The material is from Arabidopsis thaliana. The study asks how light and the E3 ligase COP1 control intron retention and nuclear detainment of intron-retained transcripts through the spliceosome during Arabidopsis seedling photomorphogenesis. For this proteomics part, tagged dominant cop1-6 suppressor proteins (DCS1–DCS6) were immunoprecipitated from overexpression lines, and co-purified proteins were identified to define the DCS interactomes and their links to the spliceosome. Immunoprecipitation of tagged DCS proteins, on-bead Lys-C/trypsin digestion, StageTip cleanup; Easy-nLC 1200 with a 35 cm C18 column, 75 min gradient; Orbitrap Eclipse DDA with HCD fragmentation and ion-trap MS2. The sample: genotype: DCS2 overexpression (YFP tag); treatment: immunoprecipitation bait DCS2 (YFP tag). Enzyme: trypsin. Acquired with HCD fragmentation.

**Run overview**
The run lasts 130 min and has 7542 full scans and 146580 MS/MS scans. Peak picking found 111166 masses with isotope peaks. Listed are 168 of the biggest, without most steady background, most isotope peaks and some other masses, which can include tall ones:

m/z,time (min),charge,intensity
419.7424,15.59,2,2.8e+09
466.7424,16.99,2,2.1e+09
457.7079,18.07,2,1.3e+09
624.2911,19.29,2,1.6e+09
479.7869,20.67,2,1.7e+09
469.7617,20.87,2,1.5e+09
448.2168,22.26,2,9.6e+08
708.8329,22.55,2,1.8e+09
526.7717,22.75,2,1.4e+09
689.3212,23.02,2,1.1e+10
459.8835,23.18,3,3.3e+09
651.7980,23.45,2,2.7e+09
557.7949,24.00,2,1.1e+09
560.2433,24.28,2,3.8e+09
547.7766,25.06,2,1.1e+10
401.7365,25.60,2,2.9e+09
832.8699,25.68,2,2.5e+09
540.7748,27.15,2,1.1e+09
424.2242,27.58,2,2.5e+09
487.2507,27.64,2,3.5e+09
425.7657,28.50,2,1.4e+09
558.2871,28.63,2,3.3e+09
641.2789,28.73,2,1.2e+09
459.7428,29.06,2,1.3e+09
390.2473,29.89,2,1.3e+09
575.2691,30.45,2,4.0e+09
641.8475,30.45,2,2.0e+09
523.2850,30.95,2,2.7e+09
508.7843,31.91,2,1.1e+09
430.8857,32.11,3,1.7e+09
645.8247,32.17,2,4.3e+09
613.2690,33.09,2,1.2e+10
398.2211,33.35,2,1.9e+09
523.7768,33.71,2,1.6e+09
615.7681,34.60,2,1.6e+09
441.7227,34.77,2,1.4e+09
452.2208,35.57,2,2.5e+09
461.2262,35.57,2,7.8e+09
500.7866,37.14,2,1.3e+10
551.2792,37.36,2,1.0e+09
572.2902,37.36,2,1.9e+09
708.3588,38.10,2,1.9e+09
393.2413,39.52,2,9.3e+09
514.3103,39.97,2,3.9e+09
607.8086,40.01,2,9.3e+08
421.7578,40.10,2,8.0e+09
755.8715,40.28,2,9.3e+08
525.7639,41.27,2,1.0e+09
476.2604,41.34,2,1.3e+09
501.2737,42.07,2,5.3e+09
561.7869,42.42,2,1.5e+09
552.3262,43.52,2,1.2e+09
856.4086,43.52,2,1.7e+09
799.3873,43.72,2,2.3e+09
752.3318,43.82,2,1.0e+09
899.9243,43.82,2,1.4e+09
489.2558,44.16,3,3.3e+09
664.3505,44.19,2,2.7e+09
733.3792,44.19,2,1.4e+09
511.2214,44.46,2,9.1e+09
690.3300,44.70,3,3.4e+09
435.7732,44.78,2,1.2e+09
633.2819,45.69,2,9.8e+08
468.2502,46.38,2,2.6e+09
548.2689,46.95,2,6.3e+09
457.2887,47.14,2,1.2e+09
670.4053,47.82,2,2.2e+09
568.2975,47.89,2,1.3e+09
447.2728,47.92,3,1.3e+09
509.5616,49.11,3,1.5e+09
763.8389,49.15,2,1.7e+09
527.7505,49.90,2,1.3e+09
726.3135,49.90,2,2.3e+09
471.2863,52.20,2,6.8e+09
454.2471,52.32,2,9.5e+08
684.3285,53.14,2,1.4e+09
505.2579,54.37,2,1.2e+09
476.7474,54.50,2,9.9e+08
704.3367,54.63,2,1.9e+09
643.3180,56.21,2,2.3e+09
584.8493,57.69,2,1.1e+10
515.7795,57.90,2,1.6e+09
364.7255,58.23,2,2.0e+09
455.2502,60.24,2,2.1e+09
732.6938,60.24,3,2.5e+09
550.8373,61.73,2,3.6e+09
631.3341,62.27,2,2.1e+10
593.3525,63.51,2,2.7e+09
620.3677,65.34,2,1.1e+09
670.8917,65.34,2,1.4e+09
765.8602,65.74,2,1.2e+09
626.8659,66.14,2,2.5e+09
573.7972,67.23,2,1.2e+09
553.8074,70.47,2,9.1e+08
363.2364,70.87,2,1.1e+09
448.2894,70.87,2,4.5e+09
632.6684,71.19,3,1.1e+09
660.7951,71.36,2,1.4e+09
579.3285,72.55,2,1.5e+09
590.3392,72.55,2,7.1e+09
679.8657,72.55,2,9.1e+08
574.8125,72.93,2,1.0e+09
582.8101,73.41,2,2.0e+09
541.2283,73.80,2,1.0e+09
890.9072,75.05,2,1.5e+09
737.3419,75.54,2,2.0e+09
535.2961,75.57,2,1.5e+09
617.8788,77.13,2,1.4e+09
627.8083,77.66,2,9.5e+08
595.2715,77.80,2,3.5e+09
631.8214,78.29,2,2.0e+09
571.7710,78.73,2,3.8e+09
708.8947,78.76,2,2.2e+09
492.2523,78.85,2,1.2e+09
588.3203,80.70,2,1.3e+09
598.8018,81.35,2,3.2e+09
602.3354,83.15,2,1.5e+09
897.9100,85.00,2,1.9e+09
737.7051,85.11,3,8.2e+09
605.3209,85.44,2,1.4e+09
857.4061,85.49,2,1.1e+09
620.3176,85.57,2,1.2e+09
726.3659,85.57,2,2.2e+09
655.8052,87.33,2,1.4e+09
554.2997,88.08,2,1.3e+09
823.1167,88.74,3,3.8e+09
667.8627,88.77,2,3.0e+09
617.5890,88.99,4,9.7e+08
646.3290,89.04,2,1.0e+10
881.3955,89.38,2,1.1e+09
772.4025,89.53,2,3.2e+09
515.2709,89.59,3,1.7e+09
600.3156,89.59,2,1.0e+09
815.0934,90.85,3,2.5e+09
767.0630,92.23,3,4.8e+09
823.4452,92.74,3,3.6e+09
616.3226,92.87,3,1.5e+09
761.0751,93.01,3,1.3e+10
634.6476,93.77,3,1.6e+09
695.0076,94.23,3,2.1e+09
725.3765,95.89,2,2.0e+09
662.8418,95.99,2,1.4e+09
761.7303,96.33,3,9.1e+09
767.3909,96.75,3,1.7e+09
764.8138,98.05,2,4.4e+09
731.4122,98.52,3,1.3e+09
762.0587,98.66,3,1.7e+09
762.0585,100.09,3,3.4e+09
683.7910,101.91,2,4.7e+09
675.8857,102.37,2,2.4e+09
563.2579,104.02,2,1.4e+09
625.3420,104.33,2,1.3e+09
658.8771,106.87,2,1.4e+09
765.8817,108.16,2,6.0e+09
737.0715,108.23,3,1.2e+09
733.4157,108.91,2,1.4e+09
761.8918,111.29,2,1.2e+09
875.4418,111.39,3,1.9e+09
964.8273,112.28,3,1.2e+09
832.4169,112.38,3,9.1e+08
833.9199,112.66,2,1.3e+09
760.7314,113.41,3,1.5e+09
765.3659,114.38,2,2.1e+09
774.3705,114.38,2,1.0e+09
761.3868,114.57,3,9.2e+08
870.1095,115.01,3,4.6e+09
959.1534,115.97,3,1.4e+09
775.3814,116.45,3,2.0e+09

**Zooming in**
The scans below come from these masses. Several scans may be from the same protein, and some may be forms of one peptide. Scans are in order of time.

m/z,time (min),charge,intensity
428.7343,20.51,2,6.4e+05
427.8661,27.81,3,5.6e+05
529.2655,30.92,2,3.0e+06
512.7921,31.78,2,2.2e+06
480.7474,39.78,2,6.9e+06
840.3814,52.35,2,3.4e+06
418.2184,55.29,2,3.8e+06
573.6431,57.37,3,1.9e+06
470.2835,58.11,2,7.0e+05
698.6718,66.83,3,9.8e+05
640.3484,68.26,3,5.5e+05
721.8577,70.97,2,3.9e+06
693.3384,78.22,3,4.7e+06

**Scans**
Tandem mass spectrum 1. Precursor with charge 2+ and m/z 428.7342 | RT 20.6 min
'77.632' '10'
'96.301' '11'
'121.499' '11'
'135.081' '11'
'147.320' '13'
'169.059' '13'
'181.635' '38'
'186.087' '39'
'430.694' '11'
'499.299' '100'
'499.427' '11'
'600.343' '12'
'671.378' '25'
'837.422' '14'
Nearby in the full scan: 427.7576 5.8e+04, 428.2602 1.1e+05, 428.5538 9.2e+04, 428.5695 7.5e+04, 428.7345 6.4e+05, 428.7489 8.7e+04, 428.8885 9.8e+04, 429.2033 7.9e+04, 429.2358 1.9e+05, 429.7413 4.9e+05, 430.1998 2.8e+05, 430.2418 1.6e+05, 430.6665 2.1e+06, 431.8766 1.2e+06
Annotation: y5 at 499.299; y6 at 600.343; y7 at 671.378; b2 at 186.087; b2-NH3 at 169.059
Potential peptides:
- ANATPGLGR, probability 85%
- something unlisted, probability 15%

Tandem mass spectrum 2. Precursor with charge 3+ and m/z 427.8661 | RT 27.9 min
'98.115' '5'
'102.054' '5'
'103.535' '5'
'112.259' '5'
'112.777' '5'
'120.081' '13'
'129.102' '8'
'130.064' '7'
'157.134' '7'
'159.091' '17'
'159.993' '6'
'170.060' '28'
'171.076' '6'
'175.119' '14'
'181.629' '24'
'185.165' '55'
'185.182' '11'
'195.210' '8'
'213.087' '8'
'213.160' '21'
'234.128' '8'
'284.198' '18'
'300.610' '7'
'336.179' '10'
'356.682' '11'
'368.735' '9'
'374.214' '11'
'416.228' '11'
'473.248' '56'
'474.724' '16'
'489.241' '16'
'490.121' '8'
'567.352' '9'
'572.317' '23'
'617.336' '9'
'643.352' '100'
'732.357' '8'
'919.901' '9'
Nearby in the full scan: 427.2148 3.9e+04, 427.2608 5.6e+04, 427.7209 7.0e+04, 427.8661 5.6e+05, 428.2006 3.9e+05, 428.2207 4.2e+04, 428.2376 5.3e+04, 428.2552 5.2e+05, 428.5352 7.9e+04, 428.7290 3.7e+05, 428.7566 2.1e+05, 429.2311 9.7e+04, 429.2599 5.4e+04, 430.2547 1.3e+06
Annotation: y1 at 175.119; y3 at 374.214; y4 at 489.241; y5 at 617.336; y6 at 732.357; y8^2 at 474.724; imm E at 102.054; imm F at 120.081; imm W at 159.091
Potential peptides:
- WFSEDKDQAR, probability 99%

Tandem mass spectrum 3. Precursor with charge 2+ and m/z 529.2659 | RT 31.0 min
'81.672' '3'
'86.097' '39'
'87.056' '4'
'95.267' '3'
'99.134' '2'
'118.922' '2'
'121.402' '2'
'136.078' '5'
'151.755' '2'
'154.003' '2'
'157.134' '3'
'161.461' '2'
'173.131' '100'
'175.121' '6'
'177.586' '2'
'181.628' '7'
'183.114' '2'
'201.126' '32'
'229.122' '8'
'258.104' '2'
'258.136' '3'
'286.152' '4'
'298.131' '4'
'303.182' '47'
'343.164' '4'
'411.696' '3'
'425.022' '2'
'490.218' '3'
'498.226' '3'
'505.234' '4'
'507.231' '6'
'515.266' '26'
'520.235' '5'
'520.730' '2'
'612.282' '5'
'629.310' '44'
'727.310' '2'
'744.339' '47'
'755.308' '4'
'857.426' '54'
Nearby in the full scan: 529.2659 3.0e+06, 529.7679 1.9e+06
Annotation: y1 at 175.121; y2 at 303.182; y4 at 515.266; y4^2 at 258.136; y5 at 629.310; y6 at 744.339; y7 at 857.426; b2 at 201.126; y2-NH3 at 286.152; y5-NH3 at 612.282; y6-NH3 at 727.310; b2-H2O at 183.114; a2 at 173.131; internal ID at 229.122; internal IDN at 343.164; imm L/I at 86.097; imm N at 87.056
Potential peptides:
- SIIDNPDQR, probability 99%

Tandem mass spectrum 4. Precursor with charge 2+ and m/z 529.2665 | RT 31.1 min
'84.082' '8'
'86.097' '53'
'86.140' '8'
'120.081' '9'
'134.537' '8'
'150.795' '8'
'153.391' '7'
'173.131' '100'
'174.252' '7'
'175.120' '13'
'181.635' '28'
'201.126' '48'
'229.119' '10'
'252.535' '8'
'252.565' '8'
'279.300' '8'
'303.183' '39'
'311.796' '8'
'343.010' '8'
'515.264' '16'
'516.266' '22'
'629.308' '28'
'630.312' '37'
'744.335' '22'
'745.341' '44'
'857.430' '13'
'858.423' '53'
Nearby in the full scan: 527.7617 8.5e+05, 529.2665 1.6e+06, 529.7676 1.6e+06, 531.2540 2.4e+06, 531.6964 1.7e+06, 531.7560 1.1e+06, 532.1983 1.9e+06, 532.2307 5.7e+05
The same precursor as scan 3 and at about the same time. Recurring here: that scan's b2, y1, y2, y4, y5, y6 and y7.
Annotation: y1 at 175.120; y2 at 303.183; y4 at 515.264; y5 at 629.308; y6 at 744.335; y7 at 857.430; b2 at 201.126; a2 at 173.131; imm L/I at 86.097
Potential peptides:
- SIIDNPDQR, probability 99%

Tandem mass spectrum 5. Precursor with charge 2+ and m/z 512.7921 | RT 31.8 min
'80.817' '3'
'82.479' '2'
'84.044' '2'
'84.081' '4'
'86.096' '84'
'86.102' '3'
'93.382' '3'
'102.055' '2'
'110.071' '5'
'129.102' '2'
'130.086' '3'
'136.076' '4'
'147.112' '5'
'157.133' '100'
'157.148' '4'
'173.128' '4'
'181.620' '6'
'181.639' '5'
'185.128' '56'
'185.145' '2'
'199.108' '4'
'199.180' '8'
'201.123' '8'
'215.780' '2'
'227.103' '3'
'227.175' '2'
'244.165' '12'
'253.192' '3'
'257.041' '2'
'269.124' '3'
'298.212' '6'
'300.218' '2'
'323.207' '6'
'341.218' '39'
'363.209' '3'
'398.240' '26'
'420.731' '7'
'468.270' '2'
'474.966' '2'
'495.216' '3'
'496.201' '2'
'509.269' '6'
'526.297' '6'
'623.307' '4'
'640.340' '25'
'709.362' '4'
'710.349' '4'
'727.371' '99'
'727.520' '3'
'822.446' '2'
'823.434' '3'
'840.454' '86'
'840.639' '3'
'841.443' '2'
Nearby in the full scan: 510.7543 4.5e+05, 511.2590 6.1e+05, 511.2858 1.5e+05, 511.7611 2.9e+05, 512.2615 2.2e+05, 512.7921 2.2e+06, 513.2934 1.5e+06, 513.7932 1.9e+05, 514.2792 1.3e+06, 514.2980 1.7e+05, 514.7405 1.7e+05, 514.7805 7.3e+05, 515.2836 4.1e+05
Annotation: y1 at 147.112; y2 at 244.165; y3 at 341.218; y4 at 398.240; y5 at 526.297; y6 at 640.340; y7 at 727.371; y8 at 840.454; y8^2 at 420.731; b2 at 185.128; b3 at 298.212; y1-H2O at 129.102; y1-NH3 at 130.086; y3-H2O at 323.207; y5-NH3 at 509.269; y6-NH3 at 623.307; y7-H2O at 709.362; y7-NH3 at 710.349; y8-H2O at 822.446; y8-NH3 at 823.434; y9-H2O^2 at 468.270; a2 at 157.133; internal LS-CO at 173.128; internal LL-CO at 199.180; internal LS at 201.123; internal LL at 227.175; imm Q-NH3 at 84.044; imm K-NH3 at 84.081; imm L/I at 86.096
Potential peptides:
- ALLSNQGPPK, probability 99%

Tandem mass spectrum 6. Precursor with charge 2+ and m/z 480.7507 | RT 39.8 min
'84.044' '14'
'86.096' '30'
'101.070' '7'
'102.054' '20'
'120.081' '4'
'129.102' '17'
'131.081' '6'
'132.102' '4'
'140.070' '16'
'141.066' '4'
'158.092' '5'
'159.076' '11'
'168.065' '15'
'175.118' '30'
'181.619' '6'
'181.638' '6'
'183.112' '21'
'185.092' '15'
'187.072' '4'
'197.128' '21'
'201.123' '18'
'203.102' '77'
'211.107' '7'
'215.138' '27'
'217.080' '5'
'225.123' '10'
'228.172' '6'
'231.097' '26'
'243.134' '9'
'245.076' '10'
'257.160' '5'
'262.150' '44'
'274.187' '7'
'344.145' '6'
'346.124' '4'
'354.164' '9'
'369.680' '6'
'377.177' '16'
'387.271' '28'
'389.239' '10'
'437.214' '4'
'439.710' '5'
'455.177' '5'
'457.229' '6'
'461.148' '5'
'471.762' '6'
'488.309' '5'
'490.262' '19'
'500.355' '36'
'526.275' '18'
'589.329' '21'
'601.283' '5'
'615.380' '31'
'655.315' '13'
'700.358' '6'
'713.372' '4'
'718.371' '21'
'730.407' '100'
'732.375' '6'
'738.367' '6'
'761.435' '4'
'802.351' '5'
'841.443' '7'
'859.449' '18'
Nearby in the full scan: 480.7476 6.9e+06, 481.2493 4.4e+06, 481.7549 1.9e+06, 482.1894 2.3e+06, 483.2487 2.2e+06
Annotation: y1 at 175.118; y2 at 274.187; y3 at 387.271; y4 at 500.355; y5 at 615.380; y6 at 730.407; y7 at 859.449; b2 at 231.097; b3 at 346.124; b4 at 461.148; y1-NH3 at 158.092; y2-NH3 at 257.160; y7-H2O at 841.443; a2 at 203.102; internal ED-CO at 217.080; internal ED at 245.076; internal DDI at 344.145; internal DDIL at 457.229; imm E-H2O at 84.044; imm L/I at 86.096; imm E at 102.054
Potential peptides:
- TEDDILVR, probability 99%

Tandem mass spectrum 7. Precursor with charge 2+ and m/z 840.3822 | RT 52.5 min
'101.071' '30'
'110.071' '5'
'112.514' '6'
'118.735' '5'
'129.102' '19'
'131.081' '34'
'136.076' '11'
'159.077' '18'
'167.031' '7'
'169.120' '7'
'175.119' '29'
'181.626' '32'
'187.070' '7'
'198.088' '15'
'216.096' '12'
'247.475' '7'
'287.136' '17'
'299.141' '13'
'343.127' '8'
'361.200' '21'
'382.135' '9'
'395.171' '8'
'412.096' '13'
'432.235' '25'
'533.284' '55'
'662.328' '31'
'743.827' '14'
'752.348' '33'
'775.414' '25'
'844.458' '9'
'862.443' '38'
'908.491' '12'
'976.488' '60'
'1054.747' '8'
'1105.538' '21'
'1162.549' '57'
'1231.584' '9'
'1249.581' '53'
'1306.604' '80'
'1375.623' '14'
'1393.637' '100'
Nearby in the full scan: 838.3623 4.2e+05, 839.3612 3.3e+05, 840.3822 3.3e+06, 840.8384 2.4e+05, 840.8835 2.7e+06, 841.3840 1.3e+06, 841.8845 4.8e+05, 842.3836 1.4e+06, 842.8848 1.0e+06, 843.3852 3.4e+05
Annotation: y1 at 175.119; y2 at 361.200; y3 at 432.235; y4 at 533.284; y5 at 662.328; y6 at 775.414; y7 at 862.443; y8 at 976.488; y9 at 1105.538; y10 at 1162.549; y11 at 1249.581; y12 at 1306.604; y13 at 1393.637; b2 at 159.077; b3 at 287.136; y11-H2O at 1231.584; y13-H2O at 1375.623; y14-H2O^2 at 752.348; a2 at 131.081; internal GE at 187.070; internal QS-H2O at 198.088; internal QS at 216.096; imm Q at 101.071
Potential peptides:
- SAQSGSGENSLETAWR, probability 99%

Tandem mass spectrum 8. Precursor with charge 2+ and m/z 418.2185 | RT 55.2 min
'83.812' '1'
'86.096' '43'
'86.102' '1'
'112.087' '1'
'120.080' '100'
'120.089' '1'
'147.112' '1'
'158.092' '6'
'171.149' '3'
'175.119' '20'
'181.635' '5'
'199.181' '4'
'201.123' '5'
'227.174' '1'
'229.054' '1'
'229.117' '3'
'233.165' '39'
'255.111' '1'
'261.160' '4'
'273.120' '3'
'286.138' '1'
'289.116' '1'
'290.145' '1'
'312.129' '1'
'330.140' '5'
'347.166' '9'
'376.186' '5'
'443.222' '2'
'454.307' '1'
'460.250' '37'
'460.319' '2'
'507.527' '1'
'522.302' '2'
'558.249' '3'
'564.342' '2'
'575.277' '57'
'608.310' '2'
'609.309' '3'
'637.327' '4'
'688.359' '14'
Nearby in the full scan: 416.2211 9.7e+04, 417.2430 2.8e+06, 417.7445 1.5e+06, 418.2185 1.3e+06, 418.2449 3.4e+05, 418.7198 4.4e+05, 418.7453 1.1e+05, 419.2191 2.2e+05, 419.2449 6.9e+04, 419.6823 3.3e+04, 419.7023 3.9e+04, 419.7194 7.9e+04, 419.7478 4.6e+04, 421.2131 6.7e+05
Annotation: y1 at 175.119; y2 at 290.145; y3 at 347.166; y4 at 460.250; y5 at 575.277; y6 at 688.359; b2 at 261.160; b3 at 376.186; y1-NH3 at 158.092; y2-NH3 at 273.120; y3-NH3 at 330.140; y4-NH3 at 443.222; y5-NH3 at 558.249; a2 at 233.165; internal LD-CO at 201.123; internal LD at 229.117; internal DLG at 286.138; imm L/I at 86.096; imm R-NH3 at 112.087; imm F at 120.080
Potential peptides:
- FLDLGDR, probability 99%

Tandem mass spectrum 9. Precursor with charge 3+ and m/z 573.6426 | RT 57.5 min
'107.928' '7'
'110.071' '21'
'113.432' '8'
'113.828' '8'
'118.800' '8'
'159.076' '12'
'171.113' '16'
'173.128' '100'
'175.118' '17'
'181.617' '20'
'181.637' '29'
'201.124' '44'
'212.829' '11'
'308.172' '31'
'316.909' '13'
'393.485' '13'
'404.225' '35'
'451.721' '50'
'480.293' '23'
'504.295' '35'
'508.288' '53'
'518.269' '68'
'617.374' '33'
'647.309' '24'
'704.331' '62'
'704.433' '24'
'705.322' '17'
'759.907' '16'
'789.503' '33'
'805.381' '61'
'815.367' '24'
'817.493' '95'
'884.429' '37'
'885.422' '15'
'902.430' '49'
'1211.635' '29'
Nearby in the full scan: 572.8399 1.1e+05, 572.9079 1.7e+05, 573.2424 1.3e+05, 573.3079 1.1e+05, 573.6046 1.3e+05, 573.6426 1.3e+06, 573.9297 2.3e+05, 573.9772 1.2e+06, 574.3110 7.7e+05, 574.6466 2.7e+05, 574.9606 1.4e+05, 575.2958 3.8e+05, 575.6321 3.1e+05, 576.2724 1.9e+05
Annotation: y1 at 175.118; y4 at 404.225; y5 at 518.269; y6 at 647.309; y7 at 704.331; y8 at 805.381; y9 at 902.430; y9^2 at 451.721; y12 at 1211.635; y15^2 at 759.907; b2 at 201.124; b5 at 508.288; b8 at 817.493; y9-H2O at 884.429; a2 at 173.128; a5 at 480.293; a8 at 789.503; internal TG at 159.076; internal IG at 171.113; internal IGH at 308.172; imm H at 110.071
Potential peptides:
- SLIGHPVLPTGENGATR, probability 99%

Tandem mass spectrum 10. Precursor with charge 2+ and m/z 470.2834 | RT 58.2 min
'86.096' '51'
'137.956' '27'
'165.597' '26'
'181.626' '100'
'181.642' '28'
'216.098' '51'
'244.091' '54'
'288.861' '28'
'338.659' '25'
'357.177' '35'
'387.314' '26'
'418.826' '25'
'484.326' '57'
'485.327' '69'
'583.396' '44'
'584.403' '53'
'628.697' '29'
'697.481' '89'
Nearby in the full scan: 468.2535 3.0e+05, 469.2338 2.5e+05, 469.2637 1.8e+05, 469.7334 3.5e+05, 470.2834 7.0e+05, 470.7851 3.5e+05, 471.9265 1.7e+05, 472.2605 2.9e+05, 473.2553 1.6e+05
Annotation: y4 at 484.326; y5 at 583.396; b2 at 244.091; b3 at 357.177; a2 at 216.098; imm L/I at 86.096
Potential peptides:
- NELVLVPR, probability 90%

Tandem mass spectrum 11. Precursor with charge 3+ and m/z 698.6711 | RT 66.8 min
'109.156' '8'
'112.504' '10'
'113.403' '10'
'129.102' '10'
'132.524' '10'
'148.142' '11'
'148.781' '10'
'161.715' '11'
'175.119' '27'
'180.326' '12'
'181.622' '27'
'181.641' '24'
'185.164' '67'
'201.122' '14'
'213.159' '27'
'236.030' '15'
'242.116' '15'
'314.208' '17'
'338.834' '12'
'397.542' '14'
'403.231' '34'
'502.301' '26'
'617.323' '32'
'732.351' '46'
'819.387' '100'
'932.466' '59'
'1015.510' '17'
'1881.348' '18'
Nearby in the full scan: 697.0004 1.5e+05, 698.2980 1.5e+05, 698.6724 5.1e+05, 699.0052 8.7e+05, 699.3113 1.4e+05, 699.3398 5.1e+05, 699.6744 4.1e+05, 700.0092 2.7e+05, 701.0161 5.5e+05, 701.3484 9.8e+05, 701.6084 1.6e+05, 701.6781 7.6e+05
Annotation: y1 at 175.119; y3 at 403.231; y4 at 502.301; y5 at 617.323; y6 at 732.351; y7 at 819.387; y8 at 932.466; b2 at 213.159; b3 at 314.208; b11 at 1015.510; a2 at 185.164; internal VT at 201.122
Potential peptides:
- LVTGTVDQSGGM(ox)LSDDVVER, probability 99%

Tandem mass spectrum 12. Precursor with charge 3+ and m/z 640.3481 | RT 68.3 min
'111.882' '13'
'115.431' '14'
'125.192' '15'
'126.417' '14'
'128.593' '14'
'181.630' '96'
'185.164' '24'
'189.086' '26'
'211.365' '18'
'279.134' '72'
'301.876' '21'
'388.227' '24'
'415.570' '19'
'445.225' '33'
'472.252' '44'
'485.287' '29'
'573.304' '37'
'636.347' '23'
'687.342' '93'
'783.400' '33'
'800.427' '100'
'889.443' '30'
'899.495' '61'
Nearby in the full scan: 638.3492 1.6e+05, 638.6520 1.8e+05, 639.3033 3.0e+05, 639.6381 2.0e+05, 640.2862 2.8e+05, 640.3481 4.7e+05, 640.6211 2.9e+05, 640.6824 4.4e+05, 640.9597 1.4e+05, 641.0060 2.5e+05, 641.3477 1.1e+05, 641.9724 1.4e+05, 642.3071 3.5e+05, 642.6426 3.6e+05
Annotation: y4 at 472.252; y5 at 573.304; y6 at 687.342; y7 at 800.427; y8 at 899.495; b6 at 636.347; y7-NH3 at 783.400
Potential peptides:
- LHQSLGPSSIVLNTPAER, probability 90%

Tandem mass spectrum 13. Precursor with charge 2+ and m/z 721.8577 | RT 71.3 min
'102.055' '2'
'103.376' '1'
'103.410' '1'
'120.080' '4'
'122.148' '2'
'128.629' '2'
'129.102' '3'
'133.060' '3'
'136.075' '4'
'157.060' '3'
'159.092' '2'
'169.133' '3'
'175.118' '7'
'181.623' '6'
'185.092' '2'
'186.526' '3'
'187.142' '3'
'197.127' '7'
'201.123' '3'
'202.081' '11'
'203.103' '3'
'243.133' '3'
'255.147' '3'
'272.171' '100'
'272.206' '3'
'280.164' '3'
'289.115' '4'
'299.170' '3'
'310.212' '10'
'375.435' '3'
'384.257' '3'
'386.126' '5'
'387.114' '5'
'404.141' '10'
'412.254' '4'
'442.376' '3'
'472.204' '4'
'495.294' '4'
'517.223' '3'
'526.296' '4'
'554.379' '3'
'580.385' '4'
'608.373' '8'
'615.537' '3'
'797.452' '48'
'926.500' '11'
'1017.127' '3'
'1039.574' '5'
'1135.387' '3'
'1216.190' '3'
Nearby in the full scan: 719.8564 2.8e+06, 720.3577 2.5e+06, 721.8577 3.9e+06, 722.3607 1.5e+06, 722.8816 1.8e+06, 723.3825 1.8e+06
Annotation: y1 at 175.118; y2 at 272.171; y7 at 797.452; y8 at 926.500; y9 at 1039.574; b2 at 202.081; b3 at 289.115; b4 at 404.141; b5 at 517.223; y2-NH3 at 255.147; b4-H2O at 386.126; b4-NH3 at 387.114; internal PS at 185.092; internal SI at 201.123; internal LE at 243.133; imm E at 102.055
Potential peptides:
- SNSDLEPSILDPR, probability 99%

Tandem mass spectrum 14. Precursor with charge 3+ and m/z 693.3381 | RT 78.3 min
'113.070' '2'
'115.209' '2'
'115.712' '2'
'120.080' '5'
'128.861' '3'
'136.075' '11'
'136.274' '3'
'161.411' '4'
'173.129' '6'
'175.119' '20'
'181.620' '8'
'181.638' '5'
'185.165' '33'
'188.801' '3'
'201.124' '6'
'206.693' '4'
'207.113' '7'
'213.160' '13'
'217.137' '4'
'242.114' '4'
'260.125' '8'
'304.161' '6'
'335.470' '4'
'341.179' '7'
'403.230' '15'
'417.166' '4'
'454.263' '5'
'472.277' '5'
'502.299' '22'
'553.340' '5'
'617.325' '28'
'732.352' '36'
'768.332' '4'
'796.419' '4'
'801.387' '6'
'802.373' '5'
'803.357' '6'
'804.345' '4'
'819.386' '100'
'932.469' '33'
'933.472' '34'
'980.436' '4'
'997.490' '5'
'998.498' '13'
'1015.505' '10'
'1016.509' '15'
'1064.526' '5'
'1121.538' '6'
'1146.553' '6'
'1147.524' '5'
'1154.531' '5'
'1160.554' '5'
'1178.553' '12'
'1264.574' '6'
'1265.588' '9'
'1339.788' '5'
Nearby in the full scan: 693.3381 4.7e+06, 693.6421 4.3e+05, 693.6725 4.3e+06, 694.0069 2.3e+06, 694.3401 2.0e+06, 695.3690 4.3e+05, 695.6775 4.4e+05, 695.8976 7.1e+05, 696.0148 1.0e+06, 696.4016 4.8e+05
Relative to scan 11, this peptide measures about 16.00 Da lighter. The peaks in common include scan 11's b11, y1, y3, y4, y5, y6, y7 and y8.
Annotation: y1 at 175.119; y2 at 304.161; y3 at 403.230; y4 at 502.299; y5 at 617.325; y6 at 732.352; y7 at 819.386; y8 at 932.469; y12 at 1264.574; b2 at 213.160; b5 at 472.277; b11 at 1015.505; b12 at 1146.553; b5-H2O at 454.263; b6-H2O at 553.340; b8-H2O at 796.419; b11-H2O at 997.490; a2 at 185.165; internal VT-CO at 173.129; internal VT at 201.124; internal TGT-H2O at 242.114; internal TGT at 260.125; y8 isotope at 933.472; y12 isotope at 1265.588
Potential peptides:
- LVTGTVDQSGGMLSDDVVER, probability 99%

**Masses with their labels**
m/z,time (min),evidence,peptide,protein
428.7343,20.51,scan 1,ANATPGLGR,DRP2A (or a close relative)
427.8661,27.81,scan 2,WFSEDKDQAR,isocitrate dehydrogenase (NADP(+)) (A0A7G2E0U0)
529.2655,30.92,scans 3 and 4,SIIDNPDQR,isocitrate dehydrogenase (NADP(+)) (A0A7G2E0U0)
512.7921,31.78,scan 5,ALLSNQGPPK,DRP2A (or a close relative)
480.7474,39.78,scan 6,TEDDILVR,NIA1
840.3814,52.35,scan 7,SAQSGSGENSLETAWR,DRP2A
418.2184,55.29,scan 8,FLDLGDR,Protein kinase domain-containing protein (A0A178UAA2)
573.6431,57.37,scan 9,SLIGHPVLPTGENGATR,DRP2A (or a close relative)
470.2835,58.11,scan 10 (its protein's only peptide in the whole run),NELVLVPR,CYP71B37 (rests on one peptide)
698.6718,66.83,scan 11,LVTGTVDQSGGM(ox)LSDDVVER,FDC1
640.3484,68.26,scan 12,LHQSLGPSSIVLNTPAER,Protein kinase domain-containing protein (A0A178UAA2)
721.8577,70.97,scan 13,SNSDLEPSILDPR,NIA1
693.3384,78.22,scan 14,LVTGTVDQSGGMLSDDVVER,FDC1

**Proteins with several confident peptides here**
- Scans 1, 5, 7 and 9: 4 peptides of Dynamin-2A (DRP2A, Q9SE83). These scans cover residues 57-73, 221-230, 248-263 and 444-452 of its 914 residues. 3 of the peptides could also come from a close relative.
- Scans 2, 3 and 4: 2 peptides of isocitrate dehydrogenase (NADP(+)) (AT9943_LOCUS3897, A0A7G2E0U0). These scans cover residues 504-513 and 609-617 of its 1637 residues.
- Scans 6 and 13: 2 peptides of Nitrate reductase [NADH] 1 (NIA1, P11832). These scans cover residues 90-102 and 826-833 of its 917 residues.
- Scans 8 and 12: 2 peptides of Protein kinase domain-containing protein (AXX17_At5g16450, A0A178UAA2). These scans cover residues 295-312 and 429-435 of its 468 residues.